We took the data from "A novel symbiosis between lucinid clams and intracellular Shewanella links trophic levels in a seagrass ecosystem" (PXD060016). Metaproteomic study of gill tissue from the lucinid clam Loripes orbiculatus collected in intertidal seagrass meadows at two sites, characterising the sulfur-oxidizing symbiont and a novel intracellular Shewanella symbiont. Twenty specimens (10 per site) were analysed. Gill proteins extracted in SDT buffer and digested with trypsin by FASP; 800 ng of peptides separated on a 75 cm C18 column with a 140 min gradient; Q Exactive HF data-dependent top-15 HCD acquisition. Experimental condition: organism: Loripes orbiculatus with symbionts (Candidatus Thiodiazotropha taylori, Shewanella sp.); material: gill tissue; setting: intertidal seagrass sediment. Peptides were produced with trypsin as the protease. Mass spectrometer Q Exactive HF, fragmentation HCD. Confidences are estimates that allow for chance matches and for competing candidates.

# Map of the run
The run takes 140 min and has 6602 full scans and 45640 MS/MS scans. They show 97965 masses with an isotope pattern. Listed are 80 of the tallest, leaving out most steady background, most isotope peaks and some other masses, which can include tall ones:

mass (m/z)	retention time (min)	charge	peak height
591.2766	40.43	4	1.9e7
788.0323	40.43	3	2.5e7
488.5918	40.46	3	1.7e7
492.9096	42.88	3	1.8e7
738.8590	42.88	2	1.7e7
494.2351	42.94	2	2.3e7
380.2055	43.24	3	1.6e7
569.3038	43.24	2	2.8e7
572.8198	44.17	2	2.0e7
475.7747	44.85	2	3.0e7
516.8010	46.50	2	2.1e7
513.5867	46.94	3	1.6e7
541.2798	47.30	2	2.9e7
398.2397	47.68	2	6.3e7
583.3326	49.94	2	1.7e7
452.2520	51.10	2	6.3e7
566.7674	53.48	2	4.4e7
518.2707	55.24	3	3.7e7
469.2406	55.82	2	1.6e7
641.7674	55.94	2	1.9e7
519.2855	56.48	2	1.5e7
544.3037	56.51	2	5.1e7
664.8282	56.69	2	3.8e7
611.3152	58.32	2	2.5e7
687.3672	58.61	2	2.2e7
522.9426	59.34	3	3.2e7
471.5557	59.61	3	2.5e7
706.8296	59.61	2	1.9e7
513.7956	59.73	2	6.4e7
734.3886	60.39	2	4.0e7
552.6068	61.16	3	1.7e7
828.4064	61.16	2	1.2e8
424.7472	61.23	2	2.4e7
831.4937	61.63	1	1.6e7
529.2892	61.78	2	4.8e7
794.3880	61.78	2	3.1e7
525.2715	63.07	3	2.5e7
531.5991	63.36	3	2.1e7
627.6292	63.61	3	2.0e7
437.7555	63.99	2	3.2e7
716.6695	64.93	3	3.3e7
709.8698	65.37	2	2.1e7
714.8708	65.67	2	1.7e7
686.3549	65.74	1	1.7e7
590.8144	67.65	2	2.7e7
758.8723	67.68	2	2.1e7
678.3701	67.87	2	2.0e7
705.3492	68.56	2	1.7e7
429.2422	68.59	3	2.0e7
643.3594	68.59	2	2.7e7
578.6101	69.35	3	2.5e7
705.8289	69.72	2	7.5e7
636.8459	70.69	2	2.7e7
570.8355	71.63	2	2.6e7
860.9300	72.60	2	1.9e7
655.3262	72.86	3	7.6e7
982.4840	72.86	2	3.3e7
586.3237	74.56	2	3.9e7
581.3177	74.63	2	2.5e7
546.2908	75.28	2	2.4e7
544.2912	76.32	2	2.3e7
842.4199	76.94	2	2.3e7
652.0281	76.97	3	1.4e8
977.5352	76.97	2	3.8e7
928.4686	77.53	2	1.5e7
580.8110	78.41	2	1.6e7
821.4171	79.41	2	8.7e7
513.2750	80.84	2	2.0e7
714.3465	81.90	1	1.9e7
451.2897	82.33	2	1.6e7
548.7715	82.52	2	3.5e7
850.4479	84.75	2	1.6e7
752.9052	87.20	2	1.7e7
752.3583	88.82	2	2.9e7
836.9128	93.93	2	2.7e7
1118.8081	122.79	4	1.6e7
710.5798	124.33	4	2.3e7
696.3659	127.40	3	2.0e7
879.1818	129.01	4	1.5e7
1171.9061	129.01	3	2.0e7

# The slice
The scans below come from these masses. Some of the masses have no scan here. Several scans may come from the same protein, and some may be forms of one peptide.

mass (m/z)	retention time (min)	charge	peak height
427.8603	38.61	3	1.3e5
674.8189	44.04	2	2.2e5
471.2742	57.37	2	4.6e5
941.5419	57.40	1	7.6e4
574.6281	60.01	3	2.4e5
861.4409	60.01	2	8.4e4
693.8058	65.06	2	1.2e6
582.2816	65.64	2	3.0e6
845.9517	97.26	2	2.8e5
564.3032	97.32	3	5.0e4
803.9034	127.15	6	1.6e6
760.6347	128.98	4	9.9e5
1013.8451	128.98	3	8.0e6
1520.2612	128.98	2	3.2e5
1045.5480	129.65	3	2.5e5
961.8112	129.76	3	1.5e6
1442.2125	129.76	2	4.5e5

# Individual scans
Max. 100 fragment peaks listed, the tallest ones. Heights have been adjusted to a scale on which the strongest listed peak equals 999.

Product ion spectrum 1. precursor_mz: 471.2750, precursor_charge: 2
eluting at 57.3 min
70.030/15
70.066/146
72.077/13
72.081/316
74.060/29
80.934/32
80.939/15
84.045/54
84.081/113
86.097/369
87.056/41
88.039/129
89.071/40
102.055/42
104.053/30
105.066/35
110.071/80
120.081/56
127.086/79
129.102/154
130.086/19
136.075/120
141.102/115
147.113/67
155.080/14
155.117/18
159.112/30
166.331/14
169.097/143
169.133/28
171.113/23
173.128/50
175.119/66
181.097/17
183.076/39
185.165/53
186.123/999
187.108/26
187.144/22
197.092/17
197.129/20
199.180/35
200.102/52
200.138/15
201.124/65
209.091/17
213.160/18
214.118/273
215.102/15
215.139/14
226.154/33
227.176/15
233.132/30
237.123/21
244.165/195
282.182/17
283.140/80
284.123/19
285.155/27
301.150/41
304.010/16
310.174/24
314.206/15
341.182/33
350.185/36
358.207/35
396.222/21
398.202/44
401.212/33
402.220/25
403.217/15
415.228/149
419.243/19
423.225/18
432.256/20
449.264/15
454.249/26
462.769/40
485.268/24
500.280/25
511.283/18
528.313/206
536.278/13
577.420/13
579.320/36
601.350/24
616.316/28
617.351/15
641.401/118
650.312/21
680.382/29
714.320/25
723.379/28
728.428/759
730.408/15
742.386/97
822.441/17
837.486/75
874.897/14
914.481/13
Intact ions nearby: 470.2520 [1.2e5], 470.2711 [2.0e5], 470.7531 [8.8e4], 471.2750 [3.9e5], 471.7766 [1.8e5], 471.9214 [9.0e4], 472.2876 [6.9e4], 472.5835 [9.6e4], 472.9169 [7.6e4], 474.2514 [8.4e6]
Peak labels:
- y1+, 147.113
- y2+, 244.165
- y3+, 358.207
- y4+, 415.228
- y5+, 528.313
- y6+, 641.401
- y7+, 728.428
- b2+, 214.118
- b3+, 301.150
- y1-H2O+, 129.102
- y1-NH3+, 130.086
- y2-H2O+, 226.154
- y3-NH3+, 341.182
- y4-NH3+, 398.202
- y5-NH3+, 511.283
- b2-NH3+, 197.092
- b3-H2O+, 283.140
- b3-NH3+, 284.123
- b4-H2O+, 396.222
- a1+, 87.056
- a2+, 186.123
- int VS-CO, 159.112
- int VS-H2O, 169.097
- int LG, 171.113
- int SI-CO, 173.128
- int VS, 187.108
- int IL-CO, 199.180
- int SI, 201.124
- int IL, 227.176
- int LGN, 285.155
- int SIL, 314.206
- immonium P, 70.066
- immonium V, 72.081
- immonium K-NH3, 84.081
- immonium L/I, 86.097
Suggested sequence: NVSILGNPK
How sure: 0.99

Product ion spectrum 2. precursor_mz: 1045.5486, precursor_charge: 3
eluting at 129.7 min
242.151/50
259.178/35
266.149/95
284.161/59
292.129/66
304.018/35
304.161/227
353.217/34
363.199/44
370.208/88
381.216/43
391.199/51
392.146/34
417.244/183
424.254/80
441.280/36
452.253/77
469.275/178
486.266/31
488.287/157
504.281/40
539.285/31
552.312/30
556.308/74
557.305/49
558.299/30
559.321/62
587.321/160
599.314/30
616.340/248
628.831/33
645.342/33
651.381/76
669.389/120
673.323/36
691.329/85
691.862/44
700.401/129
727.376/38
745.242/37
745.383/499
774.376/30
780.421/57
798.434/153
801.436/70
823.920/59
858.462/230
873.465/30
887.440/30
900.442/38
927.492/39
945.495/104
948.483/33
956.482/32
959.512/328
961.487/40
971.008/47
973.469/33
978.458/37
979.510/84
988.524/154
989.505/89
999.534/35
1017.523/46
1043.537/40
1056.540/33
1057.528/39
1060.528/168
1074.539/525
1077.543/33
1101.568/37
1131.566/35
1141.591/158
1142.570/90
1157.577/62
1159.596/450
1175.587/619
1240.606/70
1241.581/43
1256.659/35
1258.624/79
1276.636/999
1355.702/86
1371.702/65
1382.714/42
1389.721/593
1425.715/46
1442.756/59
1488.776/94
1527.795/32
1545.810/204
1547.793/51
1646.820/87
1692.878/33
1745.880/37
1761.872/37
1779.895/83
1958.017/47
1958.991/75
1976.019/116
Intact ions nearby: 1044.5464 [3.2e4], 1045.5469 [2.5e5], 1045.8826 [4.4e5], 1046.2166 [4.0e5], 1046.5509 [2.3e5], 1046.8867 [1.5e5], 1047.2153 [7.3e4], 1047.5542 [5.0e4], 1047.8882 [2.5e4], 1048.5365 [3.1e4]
Peak labels:
- y2+, 304.161
- y3+, 417.244
- y4+, 488.287
- y5+, 616.340
- y6+, 745.383
- y7+, 858.462
- y8+, 959.512
- y9+, 1074.539
- y10+, 1175.587
- y11+, 1276.636
- y12+, 1389.721
- y13+, 1488.776
- y14+, 1545.810
- y15+, 1692.878
- y16+, 1779.895
- y18+, 1976.019
- y18++, 988.524
- b3+, 242.151
- b4+, 370.208
- b5+, 469.275
- b6+, 556.308
- b7+, 669.389
- b8+, 798.434
- b9+, 945.495
- b10+, 1060.528
- b11+, 1159.596
- b12+, 1256.659
- b13+, 1355.702
- b14+, 1442.756
- b16+, 1646.820
- y5-NH3+, 599.314
- y6-H2O+, 727.376
- y9-H2O+, 1056.540
- y10-H2O+, 1157.577
- y11-H2O+, 1258.624
- y12-H2O+, 1371.702
- y14-H2O+, 1527.795
- y18-H2O+, 1958.017
- y18-NH3+, 1958.991
- y18-H2O++, 979.510
- b5-NH3+, 452.253
- b6-NH3+, 539.285
- b7-H2O+, 651.381
- b8-H2O+, 780.421
- b9-H2O+, 927.492
- b11-H2O+, 1141.591
- b11-NH3+, 1142.570
- b14-NH3+, 1425.715
- a5+, 441.280
- int PVS-H2O, 266.149
- int PVS, 284.161
- int SFG, 292.129
- int VSFG, 391.199
- int EFD, 392.146
- int PVSFGV, 587.321
Suggested sequence: GLAQVSLEFDVPVSFGVLTTDTIEQAIER
How sure: 0.99

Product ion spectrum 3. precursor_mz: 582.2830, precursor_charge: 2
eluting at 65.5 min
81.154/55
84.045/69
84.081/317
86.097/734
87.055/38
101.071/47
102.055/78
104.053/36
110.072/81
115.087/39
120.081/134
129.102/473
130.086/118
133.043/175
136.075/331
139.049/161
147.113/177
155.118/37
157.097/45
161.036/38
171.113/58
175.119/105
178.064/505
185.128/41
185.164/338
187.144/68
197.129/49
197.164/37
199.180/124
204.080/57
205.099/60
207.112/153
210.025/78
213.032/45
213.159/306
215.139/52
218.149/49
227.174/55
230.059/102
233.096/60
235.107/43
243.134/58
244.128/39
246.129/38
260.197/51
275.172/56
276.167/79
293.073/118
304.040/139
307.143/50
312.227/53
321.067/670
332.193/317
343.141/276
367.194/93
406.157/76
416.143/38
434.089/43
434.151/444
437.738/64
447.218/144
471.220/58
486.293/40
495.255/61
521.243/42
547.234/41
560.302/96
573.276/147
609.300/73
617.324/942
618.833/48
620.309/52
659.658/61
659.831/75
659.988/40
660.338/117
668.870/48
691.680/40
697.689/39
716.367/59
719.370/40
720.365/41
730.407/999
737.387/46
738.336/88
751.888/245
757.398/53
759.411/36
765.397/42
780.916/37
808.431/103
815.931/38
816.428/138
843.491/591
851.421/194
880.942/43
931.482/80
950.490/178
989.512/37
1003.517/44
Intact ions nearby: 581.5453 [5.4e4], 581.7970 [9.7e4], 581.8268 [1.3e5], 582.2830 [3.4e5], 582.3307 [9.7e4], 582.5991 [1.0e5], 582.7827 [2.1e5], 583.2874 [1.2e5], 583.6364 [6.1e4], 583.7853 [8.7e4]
Peak labels: nothing assigned
Suggested sequence: no peptide assigned

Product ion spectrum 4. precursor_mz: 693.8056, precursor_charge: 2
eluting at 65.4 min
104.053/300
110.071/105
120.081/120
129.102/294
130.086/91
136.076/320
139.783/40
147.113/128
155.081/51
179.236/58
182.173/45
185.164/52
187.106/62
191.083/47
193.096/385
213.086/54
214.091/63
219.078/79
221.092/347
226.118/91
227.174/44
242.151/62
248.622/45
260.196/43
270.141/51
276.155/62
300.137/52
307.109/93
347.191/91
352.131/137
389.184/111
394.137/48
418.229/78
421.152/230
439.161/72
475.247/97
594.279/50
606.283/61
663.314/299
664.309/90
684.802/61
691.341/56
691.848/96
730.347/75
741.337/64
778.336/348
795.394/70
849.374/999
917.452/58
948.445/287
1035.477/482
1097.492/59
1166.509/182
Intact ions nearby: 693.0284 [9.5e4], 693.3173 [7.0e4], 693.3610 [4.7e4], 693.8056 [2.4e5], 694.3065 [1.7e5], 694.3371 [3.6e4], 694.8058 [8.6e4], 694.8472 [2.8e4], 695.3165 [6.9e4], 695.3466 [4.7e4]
Peak labels:
- y1+, 147.113
- y2+, 276.155
- y3+, 347.191
- y4+, 418.229
- y5+, 475.247
- y6+, 606.283
- y7+, 663.314
- y8+, 778.336
- y9+, 849.374
- y10+, 948.445
- y11+, 1035.477
- y12+, 1166.509
- b2+, 221.092
- b3+, 352.131
- b4+, 439.161
- y1-H2O+, 129.102
- y1-NH3+, 130.086
- b4-H2O+, 421.152
- a2+, 193.096
- precursor-H2O++, 684.802
- int SV, 187.106
- int MS-CO, 191.083
- int MS, 219.078
- int MSVA, 389.184
- immonium M, 104.053
- immonium Y, 136.076
Suggested sequence: GYMSVADGMGAAEK
How sure: 0.99

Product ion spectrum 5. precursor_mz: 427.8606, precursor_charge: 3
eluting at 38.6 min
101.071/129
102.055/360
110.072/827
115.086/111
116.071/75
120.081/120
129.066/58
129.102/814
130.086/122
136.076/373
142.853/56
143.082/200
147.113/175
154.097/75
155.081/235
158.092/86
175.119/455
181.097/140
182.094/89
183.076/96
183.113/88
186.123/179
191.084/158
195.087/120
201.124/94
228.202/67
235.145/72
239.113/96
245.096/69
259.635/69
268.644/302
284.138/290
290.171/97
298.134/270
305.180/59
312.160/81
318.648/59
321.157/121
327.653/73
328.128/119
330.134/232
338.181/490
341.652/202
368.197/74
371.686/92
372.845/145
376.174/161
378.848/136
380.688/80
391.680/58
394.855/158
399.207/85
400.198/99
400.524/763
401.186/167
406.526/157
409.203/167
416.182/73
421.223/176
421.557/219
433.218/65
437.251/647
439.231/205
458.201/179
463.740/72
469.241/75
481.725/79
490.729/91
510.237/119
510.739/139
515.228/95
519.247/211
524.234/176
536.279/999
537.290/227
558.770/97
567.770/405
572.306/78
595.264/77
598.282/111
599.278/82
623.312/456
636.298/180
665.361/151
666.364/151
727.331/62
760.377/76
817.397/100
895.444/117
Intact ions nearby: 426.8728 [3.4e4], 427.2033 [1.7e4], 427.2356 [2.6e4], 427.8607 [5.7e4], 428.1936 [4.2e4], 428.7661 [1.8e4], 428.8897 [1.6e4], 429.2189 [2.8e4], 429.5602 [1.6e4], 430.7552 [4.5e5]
Peak labels:
- y1+, 175.119
- y2+, 338.181
- y3+, 439.231
- y4+, 536.279
- y4++, 268.644
- y5+, 623.312
- y5++, 312.160
- y6+, 760.377
- y6++, 380.688
- y7+, 817.397
- y7++, 409.203
- y8++, 490.729
- y9++, 519.247
- y10++, 567.770
- y10+++, 378.848
- b2+, 245.096
- b6++, 330.134
- y1-NH3+, 158.092
- y2-NH3+, 321.157
- y3-H2O+, 421.223
- y4-H2O++, 259.635
- y6-H2O++, 371.686
- y7-H2O++, 400.198
- y8-H2O++, 481.725
- y9-H2O++, 510.237
- y9-NH3++, 510.739
- y10-H2O++, 558.770
- b2-CH4SO+, 181.097
- b5-CH4SO+, 458.201
- b6-CH4SO+, 595.264
- precursor-CH4SO+++, 406.526
- int PG, 155.081
- int GH, 195.087
- immonium H, 110.072
- immonium Y, 136.076
Suggested sequence: M[+15.9949]PGYGHSPTYR
How sure: 0.95

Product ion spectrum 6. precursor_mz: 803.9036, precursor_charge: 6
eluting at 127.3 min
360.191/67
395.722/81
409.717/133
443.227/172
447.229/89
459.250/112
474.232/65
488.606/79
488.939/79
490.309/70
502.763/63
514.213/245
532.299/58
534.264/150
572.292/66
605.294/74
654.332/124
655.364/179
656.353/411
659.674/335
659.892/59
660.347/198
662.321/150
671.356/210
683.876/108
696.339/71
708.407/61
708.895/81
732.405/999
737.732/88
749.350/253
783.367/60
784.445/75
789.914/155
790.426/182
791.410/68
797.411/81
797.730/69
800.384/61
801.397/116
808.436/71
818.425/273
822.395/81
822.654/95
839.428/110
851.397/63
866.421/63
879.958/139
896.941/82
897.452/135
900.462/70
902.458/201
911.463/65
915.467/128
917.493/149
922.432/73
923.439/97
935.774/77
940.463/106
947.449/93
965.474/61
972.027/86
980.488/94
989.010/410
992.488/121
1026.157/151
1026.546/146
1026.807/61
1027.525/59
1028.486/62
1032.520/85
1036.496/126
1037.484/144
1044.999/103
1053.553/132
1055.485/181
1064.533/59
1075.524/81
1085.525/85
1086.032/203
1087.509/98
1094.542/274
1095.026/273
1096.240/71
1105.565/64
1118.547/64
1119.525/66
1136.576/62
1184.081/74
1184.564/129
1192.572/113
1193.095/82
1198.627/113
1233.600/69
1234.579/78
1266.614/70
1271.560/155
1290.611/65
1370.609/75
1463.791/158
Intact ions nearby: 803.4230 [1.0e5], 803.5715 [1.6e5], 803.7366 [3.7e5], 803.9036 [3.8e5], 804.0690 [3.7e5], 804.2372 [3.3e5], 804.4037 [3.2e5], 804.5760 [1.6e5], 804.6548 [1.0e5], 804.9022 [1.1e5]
Peak labels: nothing assigned
Suggested sequence: unassigned

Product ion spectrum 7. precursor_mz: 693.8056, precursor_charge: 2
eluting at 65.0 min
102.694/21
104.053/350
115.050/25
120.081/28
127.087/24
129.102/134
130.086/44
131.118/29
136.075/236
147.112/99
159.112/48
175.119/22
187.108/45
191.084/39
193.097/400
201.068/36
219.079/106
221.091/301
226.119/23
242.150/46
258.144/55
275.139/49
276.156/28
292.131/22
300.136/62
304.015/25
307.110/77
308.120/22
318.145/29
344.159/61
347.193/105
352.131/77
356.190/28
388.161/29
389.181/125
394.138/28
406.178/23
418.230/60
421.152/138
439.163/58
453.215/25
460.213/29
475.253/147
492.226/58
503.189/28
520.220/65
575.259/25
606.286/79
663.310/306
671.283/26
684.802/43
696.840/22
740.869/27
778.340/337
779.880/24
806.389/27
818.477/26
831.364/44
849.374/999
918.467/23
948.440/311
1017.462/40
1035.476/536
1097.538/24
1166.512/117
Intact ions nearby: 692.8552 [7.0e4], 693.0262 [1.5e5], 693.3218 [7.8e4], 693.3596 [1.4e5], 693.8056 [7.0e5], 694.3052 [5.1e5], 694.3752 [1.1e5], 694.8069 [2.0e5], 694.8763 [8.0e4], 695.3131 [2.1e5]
The same precursor as scan 4 and at about the same time. The peaks in common include scan 4's y5+, y6+, y7+, y8+, y9+, y10+, y11+ and y12+.
Peak labels:
- y1+, 147.112
- y2+, 276.156
- y3+, 347.193
- y4+, 418.230
- y5+, 475.253
- y6+, 606.286
- y7+, 663.310
- y8+, 778.340
- y9+, 849.374
- y10+, 948.440
- y11+, 1035.476
- y12+, 1166.512
- b2+, 221.091
- b3+, 352.131
- b4+, 439.163
- y1-H2O+, 129.102
- y1-NH3+, 130.086
- y2-H2O+, 258.144
- y9-H2O+, 831.364
- y11-H2O+, 1017.462
- b4-H2O+, 421.152
- b5-H2O+, 520.220
- a2+, 193.097
- precursor-H2O++, 684.802
- int SV-CO, 159.112
- int SV, 187.108
- int MS-CO, 191.084
- int MS-H2O, 201.068
- int MS, 219.079
- int MSV-H2O, 300.136
- int MSV, 318.145
- int MSVA, 389.181
- immonium M, 104.053
- immonium Y, 136.075
Suggested sequence: GYMSVADGMGAAEK
How sure: 0.99

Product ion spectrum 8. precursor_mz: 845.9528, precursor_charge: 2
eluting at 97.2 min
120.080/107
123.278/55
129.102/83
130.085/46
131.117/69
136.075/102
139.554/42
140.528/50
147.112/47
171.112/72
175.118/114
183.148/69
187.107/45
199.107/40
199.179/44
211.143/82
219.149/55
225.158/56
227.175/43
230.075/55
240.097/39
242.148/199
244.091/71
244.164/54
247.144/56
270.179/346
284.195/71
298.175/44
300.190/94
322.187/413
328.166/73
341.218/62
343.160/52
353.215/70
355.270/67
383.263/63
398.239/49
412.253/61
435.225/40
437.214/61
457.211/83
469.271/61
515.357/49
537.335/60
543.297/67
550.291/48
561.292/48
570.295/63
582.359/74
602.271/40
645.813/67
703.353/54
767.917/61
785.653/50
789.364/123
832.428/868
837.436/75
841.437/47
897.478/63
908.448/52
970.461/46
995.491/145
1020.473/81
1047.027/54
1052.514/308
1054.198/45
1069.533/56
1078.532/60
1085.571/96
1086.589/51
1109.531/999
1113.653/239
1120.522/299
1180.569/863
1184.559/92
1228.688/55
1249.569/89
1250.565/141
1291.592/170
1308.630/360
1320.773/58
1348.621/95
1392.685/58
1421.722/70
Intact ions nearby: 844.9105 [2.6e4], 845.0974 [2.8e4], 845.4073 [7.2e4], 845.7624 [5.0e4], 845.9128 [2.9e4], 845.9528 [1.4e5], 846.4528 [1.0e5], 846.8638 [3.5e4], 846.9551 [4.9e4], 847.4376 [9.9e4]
Peak labels:
- y1+, 175.118
- y2+, 322.187
- y3+, 437.214
- y4+, 550.291
- y7+, 832.428
- y8+, 995.491
- y9+, 1052.514
- y10+, 1109.531
- y11+, 1180.569
- y12+, 1308.630
- y13+, 1421.722
- b3+, 270.179
- b4+, 383.263
- b6+, 582.359
- y12-NH3+, 1291.592
- y12-H2O++, 645.813
- a2+, 129.102
- a4+, 355.270
- precursor-NH3++, 837.436
- int GI, 171.112
- int IL-CO, 199.179
- int IL, 227.175
- int LQ, 242.148
- int GIL, 284.195
- int NID, 343.160
- int GILQ, 412.253
- immonium F, 120.080
- immonium Y, 136.075
Suggested sequence: VGILQAGGYPANIDFR
How sure: 0.99

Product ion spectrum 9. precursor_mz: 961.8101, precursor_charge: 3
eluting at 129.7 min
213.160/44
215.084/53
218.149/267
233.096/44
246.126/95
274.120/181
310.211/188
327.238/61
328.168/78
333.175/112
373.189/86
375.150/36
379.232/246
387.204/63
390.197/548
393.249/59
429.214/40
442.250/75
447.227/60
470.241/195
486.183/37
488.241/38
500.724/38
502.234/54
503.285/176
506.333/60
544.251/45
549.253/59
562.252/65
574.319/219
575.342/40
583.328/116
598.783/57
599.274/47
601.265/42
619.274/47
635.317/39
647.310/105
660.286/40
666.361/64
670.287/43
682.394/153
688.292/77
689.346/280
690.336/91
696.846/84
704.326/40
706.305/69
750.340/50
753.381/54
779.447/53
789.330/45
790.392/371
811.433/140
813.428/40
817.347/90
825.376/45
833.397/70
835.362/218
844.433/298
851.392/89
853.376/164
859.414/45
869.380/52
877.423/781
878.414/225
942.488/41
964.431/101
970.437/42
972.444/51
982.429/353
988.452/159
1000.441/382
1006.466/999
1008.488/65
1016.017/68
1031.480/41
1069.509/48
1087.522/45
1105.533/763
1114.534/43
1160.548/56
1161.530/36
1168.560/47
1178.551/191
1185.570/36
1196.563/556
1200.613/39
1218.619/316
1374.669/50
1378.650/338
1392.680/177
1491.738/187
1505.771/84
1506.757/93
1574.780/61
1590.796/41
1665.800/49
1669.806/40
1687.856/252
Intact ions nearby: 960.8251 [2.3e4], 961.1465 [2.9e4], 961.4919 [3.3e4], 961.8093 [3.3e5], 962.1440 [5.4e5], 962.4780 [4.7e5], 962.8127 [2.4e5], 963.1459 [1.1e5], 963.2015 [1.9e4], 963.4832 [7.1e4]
Peak labels:
- y2+, 218.149
- y3+, 333.175
- y4+, 390.197
- y5+, 503.285
- y6+, 574.319
- y7+, 689.346
- y8+, 790.392
- y9+, 877.423
- y10+, 1006.466
- y11+, 1105.533
- y12+, 1218.619
- y13+, 1378.650
- y14+, 1491.738
- y15+, 1590.796
- y16+, 1687.856
- y16++, 844.433
- y18++, 942.488
- y19++, 1016.017
- b2+, 233.096
- b4+, 447.227
- b5+, 562.252
- b6+, 619.274
- b7+, 706.305
- b8+, 853.376
- b9+, 1000.441
- b11+, 1196.563
- b13+, 1392.680
- b14+, 1505.771
- b15+, 1665.800
- y9-H2O+, 859.414
- y10-H2O+, 988.452
- y11-H2O+, 1087.522
- y12-H2O+, 1200.613
- b2-H2O+, 215.084
- b3-H2O+, 328.168
- b4-H2O+, 429.214
- b6-H2O+, 601.265
- b7-H2O+, 688.292
- b8-H2O+, 835.362
- b9-H2O+, 982.429
- b11-H2O+, 1178.551
- b13-H2O+, 1374.669
- a8+, 825.376
- a9+, 972.444
- a11+, 1168.560
- int VL, 213.160
- int LC[+57.0215]-CO, 246.126
- int LC[+57.0215], 274.120
- int PVL, 310.211
- int VLC[+57.0215], 373.189
- int STDA, 375.150
- int LC[+57.0215]L, 387.204
- int PVPV, 393.249
- int PVLC[+57.0215], 470.241
- int C[+57.0215]LVE, 502.234
- int PVPVL, 506.333
- int PVLC[+57.0215]L, 583.328
- int PVPVLC[+57.0215], 666.361
- int PVLC[+57.0215]LV, 682.394
Suggested sequence: MTLTDGSFFPVPVLC[+57.0215]LVESTDAIGDAK
How sure: 0.99

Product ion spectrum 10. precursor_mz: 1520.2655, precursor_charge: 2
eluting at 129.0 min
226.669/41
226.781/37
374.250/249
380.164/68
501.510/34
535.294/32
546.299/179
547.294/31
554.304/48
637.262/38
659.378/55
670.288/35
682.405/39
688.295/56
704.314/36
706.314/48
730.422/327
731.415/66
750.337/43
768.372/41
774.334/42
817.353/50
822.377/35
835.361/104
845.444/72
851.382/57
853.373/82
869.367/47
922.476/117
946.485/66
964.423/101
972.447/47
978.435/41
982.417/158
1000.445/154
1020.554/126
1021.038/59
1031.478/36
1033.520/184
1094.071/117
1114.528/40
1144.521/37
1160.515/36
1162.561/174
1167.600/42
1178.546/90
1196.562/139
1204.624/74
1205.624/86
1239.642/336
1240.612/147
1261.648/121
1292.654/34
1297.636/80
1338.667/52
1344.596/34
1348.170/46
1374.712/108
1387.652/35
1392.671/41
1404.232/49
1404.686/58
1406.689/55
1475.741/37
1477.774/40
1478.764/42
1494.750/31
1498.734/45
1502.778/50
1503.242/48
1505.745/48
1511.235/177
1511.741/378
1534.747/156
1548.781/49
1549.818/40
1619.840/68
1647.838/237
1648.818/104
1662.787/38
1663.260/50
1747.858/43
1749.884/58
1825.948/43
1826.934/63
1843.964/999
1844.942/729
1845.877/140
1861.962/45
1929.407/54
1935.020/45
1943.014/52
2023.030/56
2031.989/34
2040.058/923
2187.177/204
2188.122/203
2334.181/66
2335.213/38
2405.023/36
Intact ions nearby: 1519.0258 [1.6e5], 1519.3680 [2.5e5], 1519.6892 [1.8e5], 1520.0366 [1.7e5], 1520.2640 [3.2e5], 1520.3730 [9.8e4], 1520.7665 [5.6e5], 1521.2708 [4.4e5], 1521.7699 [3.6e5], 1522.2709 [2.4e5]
Against scan 9, this peptide measures about 156.11 Da heavier. The peaks in common include that scan's b7+, b8+, b9+, b11+, b13+ and b14+. Moved by the same mass: scan 9's y2+ to 374.250 (y3+ here), y4+ to 546.299 (y5+ here), y5+ to 659.378 (y6+ here), y6+ to 730.422 (y7+ here), y7+ to 845.444 (y8+ here).
Peak labels:
- y3+, 374.250
- y5+, 546.299
- y6+, 659.378
- y7+, 730.422
- y8+, 845.444
- y9+, 946.485
- y10+, 1033.520
- y11+, 1162.561
- y12+, 1261.648
- y13+, 1374.712
- y14+, 1534.747
- y15+, 1647.838
- y17+, 1843.964
- y17++, 922.476
- y18+, 1943.014
- y19+, 2040.058
- y19++, 1020.554
- y20+, 2187.177
- y20++, 1094.071
- y21+, 2334.181
- y21++, 1167.600
- y23++, 1239.642
- y26++, 1404.232
- b7+, 706.314
- b8+, 853.373
- b9+, 1000.445
- b11+, 1196.562
- b13+, 1392.671
- b14+, 1505.745
- y17-H2O+, 1825.948
- y17-NH3+, 1826.934
- y19-NH3+, 2023.030
- y25-H2O++, 1338.667
- b7-H2O+, 688.295
- b8-H2O+, 835.361
- b9-H2O+, 982.417
- b11-H2O+, 1178.546
- a9+, 972.447
- a14+, 1477.774
- precursor-H2O++, 1511.235
- precursor-NH3++, 1511.741
Suggested sequence: MTLTDGSFFPVPVLC[+57.0215]LVESTDAIGDAKR
How sure: 0.99

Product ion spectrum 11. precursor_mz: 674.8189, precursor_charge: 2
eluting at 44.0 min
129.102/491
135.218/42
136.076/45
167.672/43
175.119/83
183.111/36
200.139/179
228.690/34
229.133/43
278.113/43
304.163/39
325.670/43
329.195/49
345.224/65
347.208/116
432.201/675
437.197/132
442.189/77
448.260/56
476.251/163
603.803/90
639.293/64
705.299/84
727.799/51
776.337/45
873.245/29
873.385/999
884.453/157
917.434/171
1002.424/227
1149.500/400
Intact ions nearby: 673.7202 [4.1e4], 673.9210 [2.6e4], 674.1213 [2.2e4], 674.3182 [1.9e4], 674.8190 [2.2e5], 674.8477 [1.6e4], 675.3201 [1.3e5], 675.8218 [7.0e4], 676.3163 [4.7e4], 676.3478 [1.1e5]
Peak labels: nothing assigned
Suggested sequence: unidentified

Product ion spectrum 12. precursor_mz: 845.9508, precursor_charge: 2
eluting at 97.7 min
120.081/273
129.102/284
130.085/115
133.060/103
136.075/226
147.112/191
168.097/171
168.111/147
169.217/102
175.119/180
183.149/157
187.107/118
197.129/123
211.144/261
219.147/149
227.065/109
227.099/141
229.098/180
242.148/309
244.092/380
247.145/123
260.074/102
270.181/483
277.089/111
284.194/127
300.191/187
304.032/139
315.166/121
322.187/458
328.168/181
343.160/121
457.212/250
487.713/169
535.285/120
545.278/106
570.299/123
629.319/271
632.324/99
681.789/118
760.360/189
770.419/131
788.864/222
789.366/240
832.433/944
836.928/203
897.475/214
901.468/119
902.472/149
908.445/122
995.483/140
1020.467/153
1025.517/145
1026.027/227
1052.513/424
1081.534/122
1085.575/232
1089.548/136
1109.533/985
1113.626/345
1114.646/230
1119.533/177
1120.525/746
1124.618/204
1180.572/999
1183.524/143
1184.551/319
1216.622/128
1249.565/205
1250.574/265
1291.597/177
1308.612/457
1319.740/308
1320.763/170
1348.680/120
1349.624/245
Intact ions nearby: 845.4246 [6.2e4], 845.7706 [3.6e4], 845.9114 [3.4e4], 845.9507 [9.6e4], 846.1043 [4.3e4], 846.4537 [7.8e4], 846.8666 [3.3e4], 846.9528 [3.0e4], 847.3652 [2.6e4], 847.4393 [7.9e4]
The same precursor as scan 8 and at about the same time. The peaks in common include scan 8's b3+, y1+, y2+, y7+, y9+, y10+ and y11+.
Peak labels:
- y1+, 175.119
- y2+, 322.187
- y7+, 832.433
- y9+, 1052.513
- y10+, 1109.533
- y11+, 1180.572
- b3+, 270.181
- y12-NH3+, 1291.597
- a2+, 129.102
- int GIL, 284.194
- int NID, 343.160
- immonium F, 120.081
- immonium Y, 136.075
Suggested sequence: VGILQAGGYPANIDFR
How sure: 0.99

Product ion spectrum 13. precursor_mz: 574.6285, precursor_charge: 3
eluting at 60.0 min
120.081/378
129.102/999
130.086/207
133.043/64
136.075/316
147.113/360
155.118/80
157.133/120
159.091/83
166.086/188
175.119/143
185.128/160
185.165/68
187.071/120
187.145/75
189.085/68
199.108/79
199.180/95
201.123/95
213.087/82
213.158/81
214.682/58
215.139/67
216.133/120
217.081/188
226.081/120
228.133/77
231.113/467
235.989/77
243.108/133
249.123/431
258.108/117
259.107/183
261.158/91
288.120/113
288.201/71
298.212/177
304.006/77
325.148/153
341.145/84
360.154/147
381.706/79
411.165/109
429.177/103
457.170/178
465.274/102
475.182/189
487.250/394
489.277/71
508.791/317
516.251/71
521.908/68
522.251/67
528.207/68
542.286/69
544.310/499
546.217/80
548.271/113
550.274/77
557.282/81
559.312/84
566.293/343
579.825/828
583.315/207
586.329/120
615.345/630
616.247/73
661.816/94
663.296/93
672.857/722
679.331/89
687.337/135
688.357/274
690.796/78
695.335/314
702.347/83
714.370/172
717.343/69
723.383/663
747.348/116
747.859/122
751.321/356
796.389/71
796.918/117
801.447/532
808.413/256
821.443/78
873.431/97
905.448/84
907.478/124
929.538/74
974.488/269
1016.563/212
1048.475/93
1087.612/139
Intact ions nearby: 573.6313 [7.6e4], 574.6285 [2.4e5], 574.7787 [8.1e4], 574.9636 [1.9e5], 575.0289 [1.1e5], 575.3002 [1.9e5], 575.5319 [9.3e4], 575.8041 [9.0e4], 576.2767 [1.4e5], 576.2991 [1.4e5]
Peak labels:
- y1+, 147.113
- y4++, 216.133
- y5+, 559.312
- y6+, 688.357
- y7+, 801.447
- y8+, 929.538
- y8++, 465.274
- y9+, 1016.563
- y9++, 508.791
- y10+, 1087.612
- y10++, 544.310
- y11++, 579.825
- y12++, 615.345
- y13++, 672.857
- y14++, 723.383
- y15++, 796.918
- y1-H2O+, 129.102
- y1-NH3+, 130.086
- y5-NH3+, 542.286
- y14-H2O++, 714.370
- b2-H2O+, 259.107
- b3-H2O+, 360.154
- b4-H2O+, 475.182
- b5-H2O+, 546.217
- a2+, 249.123
- int DA, 187.071
- int TD-CO, 189.085
- int TD, 217.081
- int EQ, 258.108
- int TDA, 288.120
- immonium F, 120.081
Suggested sequence: EFTDAAASKLEQQGVK
How sure: 0.99

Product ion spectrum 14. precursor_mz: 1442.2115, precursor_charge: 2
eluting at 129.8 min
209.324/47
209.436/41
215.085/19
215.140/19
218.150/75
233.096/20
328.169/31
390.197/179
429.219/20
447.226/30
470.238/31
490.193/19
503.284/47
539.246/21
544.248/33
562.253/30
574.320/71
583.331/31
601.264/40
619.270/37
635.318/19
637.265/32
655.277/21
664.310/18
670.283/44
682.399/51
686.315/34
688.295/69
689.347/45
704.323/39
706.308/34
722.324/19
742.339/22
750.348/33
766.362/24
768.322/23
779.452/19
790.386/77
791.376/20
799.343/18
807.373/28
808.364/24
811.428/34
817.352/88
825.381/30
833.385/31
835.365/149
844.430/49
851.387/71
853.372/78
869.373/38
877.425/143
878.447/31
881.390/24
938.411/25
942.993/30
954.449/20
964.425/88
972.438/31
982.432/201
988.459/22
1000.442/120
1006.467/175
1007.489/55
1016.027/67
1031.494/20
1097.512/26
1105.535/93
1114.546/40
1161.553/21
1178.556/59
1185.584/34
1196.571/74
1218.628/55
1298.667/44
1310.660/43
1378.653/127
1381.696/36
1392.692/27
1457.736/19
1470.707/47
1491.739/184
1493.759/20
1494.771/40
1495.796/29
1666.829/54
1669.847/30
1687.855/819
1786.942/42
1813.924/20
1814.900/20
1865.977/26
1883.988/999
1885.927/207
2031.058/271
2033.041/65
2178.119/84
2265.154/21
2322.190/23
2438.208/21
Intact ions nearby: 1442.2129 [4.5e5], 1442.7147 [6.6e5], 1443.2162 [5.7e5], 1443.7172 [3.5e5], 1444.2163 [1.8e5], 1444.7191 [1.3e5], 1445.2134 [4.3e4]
The same neutral mass as scan 9, in a different charge state and at about the same time. Recurring here: that scan's y10+, y11+, y12+, y13+, y14+, y16+, y16++ and y19++.
Peak labels:
- y2+, 218.150
- y4+, 390.197
- y5+, 503.284
- y6+, 574.320
- y7+, 689.347
- y8+, 790.386
- y9+, 877.425
- y10+, 1006.467
- y11+, 1105.535
- y12+, 1218.628
- y13+, 1378.653
- y14+, 1491.739
- y16+, 1687.855
- y16++, 844.430
- y17+, 1786.942
- y18+, 1883.988
- y19+, 2031.058
- y19++, 1016.027
- y20+, 2178.119
- y21+, 2265.154
- y22+, 2322.190
- b2+, 233.096
- b4+, 447.226
- b5+, 562.253
- b6+, 619.270
- b7+, 706.308
- b8+, 853.372
- b9+, 1000.442
- b10+, 1097.512
- b11+, 1196.571
- b13+, 1392.692
- y10-H2O+, 988.459
- y16-H2O+, 1669.847
- y18-H2O+, 1865.977
- b2-H2O+, 215.085
- b3-H2O+, 328.169
- b4-H2O+, 429.219
- b5-H2O+, 544.248
- b6-H2O+, 601.264
- b7-H2O+, 688.295
- b8-H2O+, 835.365
- b9-H2O+, 982.432
- b11-H2O+, 1178.556
- a8+, 825.381
- int TL, 215.140
- int PVLC[+57.0215]L, 583.331
- int PVLC[+57.0215]LV, 682.399
Suggested sequence: MTLTDGSFFPVPVLC[+57.0215]LVESTDAIGDAK
How sure: 0.99

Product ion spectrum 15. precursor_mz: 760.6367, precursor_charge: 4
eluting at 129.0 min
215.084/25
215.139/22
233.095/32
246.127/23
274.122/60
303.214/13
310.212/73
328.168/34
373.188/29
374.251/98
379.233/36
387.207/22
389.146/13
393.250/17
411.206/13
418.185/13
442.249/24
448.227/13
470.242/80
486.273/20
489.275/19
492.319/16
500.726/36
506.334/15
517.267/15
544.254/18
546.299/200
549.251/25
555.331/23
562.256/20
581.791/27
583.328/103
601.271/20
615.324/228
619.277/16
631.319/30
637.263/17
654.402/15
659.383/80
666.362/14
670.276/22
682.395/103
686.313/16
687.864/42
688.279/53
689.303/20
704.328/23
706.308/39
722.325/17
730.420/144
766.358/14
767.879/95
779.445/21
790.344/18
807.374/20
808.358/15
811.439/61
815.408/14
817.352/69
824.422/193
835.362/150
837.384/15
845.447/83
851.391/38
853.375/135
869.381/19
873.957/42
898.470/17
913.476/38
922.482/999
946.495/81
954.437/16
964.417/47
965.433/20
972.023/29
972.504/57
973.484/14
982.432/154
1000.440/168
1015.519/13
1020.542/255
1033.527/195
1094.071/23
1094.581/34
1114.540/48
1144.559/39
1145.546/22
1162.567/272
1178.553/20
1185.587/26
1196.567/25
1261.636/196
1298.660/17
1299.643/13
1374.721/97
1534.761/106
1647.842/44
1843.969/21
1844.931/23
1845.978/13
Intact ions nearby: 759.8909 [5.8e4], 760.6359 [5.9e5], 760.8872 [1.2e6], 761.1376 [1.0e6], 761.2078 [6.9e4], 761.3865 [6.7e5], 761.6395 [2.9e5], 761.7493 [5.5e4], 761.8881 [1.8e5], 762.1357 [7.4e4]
Same neutral mass as scan 10, in a different charge state and at about the same time. Shared peaks include scan 10's y12+, y13+, y14+, y15+, y17+, y17++, y19++ and y20++.
Peak labels:
- y2+, 303.214
- y3+, 374.251
- y4+, 489.275
- y5+, 546.299
- y6+, 659.383
- y7+, 730.420
- y8+, 845.447
- y9+, 946.495
- y10+, 1033.527
- y10++, 517.267
- y11+, 1162.567
- y11++, 581.791
- y12+, 1261.636
- y12++, 631.319
- y13+, 1374.721
- y13++, 687.864
- y14+, 1534.761
- y14++, 767.879
- y15+, 1647.842
- y15++, 824.422
- y16++, 873.957
- y17+, 1843.969
- y17++, 922.482
- y17+++, 615.324
- y18++, 972.023
- y19++, 1020.542
- y20++, 1094.071
- b2+, 233.095
- b5+, 562.256
- b6+, 619.277
- b7+, 706.308
- b8+, 853.375
- b9+, 1000.440
- b11+, 1196.567
- y10-H2O+, 1015.519
- y11-H2O+, 1144.559
- y11-NH3+, 1145.546
- y17-H2O++, 913.476
- b2-H2O+, 215.084
- b3-H2O+, 328.168
- b6-H2O+, 601.271
- b8-H2O+, 835.362
- b9-H2O+, 982.432
- b11-H2O+, 1178.553
- int TL, 215.139
- int LC[+57.0215]-CO, 246.127
- int LC[+57.0215], 274.122
- int PVL, 310.212
- int VLC[+57.0215], 373.188
- int LC[+57.0215]L, 387.207
- int PVPV, 393.250
- int PVLC[+57.0215], 470.242
- int VLC[+57.0215]L, 486.273
- int PVPVL, 506.334
- int PVLC[+57.0215]L, 583.328
- int PVPVLC[+57.0215], 666.362
- int PVLC[+57.0215]LV, 682.395
- y20++ isotope, 1094.581
Suggested sequence: MTLTDGSFFPVPVLC[+57.0215]LVESTDAIGDAKR
How sure: 0.99

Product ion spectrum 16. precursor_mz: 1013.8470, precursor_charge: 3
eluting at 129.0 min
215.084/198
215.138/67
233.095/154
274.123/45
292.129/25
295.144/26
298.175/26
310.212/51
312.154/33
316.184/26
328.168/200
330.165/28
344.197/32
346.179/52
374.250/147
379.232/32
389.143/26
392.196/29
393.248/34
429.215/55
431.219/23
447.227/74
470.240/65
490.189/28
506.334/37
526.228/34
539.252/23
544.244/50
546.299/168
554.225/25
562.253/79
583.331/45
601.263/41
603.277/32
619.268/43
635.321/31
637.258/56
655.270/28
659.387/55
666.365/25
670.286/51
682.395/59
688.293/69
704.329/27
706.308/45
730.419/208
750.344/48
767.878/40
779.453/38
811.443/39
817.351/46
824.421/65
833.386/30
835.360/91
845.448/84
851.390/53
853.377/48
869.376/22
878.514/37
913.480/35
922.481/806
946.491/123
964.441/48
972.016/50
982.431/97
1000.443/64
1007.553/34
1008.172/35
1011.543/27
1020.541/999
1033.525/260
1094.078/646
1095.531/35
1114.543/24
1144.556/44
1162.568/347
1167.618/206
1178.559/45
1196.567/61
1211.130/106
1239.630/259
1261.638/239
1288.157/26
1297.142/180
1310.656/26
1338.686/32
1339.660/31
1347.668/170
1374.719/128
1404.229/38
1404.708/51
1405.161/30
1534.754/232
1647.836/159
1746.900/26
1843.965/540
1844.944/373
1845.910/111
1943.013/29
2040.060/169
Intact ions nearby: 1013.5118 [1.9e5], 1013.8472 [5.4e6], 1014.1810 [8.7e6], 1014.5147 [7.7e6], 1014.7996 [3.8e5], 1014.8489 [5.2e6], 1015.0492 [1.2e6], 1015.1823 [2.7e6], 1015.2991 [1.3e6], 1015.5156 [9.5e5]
Same neutral mass as scan 15, at another charge and at about the same time. Shared peaks include scan 15's y14++, y15+, y15++, y17+, y17++, y18++, y19++ and y20++.
Peak labels:
- y3+, 374.250
- y5+, 546.299
- y6+, 659.387
- y7+, 730.419
- y8+, 845.448
- y9+, 946.491
- y10+, 1033.525
- y11+, 1162.568
- y12+, 1261.638
- y13+, 1374.719
- y14+, 1534.754
- y14++, 767.878
- y15+, 1647.836
- y15++, 824.421
- y16+, 1746.900
- y17+, 1843.965
- y17++, 922.481
- y18+, 1943.013
- y18++, 972.016
- y19+, 2040.060
- y19++, 1020.541
- y20++, 1094.078
- y21++, 1167.618
- y22++, 1211.130
- y23++, 1239.630
- y24++, 1297.142
- y25++, 1347.668
- y26++, 1404.229
- b2+, 233.095
- b3+, 346.179
- b4+, 447.227
- b5+, 562.253
- b6+, 619.268
- b7+, 706.308
- b8+, 853.377
- b9+, 1000.443
- b11+, 1196.567
- y11-H2O+, 1144.556
- y17-H2O++, 913.480
- y19-H2O++, 1011.543
- y24-H2O++, 1288.157
- b2-H2O+, 215.084
- b3-H2O+, 328.168
- b4-H2O+, 429.215
- b5-H2O+, 544.244
- b6-H2O+, 601.263
- b7-H2O+, 688.293
- b8-H2O+, 835.360
- b9-H2O+, 982.431
- b11-H2O+, 1178.559
- precursor-NH3+++, 1008.172
- int TL, 215.138
- int LC[+57.0215], 274.123
- int GSF, 292.129
- int FF, 295.144
- int TLT-H2O, 298.175
- int PVL, 310.212
- int LTD-H2O, 312.154
- int TLT, 316.184
- int LTD, 330.165
- int FPV, 344.197
- int FFP, 392.196
- int PVPV, 393.248
- int PVLC[+57.0215], 470.240
- int PVPVL, 506.334
- int PVPVLC[+57.0215], 666.365
- int PVLC[+57.0215]LV, 682.395
Suggested sequence: MTLTDGSFFPVPVLC[+57.0215]LVESTDAIGDAKR
How sure: 0.99

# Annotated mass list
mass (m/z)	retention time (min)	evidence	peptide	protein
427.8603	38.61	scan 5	M[+15.9949]PGYGHSPTYR	ABC transporter substrate-binding protein (A0A9E4N574)
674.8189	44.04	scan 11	no label	-
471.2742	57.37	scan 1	NVSILGNPK	-
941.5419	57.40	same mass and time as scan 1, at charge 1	NVSILGNPK	-
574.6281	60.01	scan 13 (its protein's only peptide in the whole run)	EFTDAAASKLEQQGVK	Protein-L-isoaspartate O-methyltransferase (A0A9E4N3I2) (rests on one peptide)
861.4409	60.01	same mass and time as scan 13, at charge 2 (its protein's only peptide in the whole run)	EFTDAAASKLEQQGVK	Protein-L-isoaspartate O-methyltransferase (A0A9E4N3I2) (rests on one peptide)
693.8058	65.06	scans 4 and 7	GYMSVADGMGAAEK	Sulfate adenylyltransferase (A0A9E4KAT1)
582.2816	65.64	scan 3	no label	-
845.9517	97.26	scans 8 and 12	VGILQAGGYPANIDFR	ABC transporter substrate-binding protein (A0A9E4N574)
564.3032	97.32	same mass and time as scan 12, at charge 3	VGILQAGGYPANIDFR	ABC transporter substrate-binding protein (A0A9E4N574)
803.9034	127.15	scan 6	no label	-
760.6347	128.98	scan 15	MTLTDGSFFPVPVLC[+57.0215]LVESTDAIGDAKR	Sulfate adenylyltransferase (A0A9E4KAT1)
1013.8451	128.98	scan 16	MTLTDGSFFPVPVLC[+57.0215]LVESTDAIGDAKR	Sulfate adenylyltransferase (A0A9E4KAT1)
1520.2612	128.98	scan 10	MTLTDGSFFPVPVLC[+57.0215]LVESTDAIGDAKR	Sulfate adenylyltransferase (A0A9E4KAT1)
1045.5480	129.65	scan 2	GLAQVSLEFDVPVSFGVLTTDTIEQAIER	-
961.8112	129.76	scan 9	MTLTDGSFFPVPVLC[+57.0215]LVESTDAIGDAK	Sulfate adenylyltransferase (A0A9E4KAT1)
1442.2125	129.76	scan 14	MTLTDGSFFPVPVLC[+57.0215]LVESTDAIGDAK	Sulfate adenylyltransferase (A0A9E4KAT1)

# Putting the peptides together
- Scans 4, 7, 9, 10, 14, 15 and 16: 3 peptides of Sulfate adenylyltransferase (JAZ07_04340, A0A9E4KAT1, Candidatus Thiodiazotropha). These scans cover residues 57-98 of its 126 residues.
- Scans 5, 8 and 12: 2 peptides of ABC transporter substrate-binding protein (JAZ07_12560, A0A9E4N574, Candidatus Thiodiazotropha). These scans cover residues 10-20 and 136-151 of its 194 residues.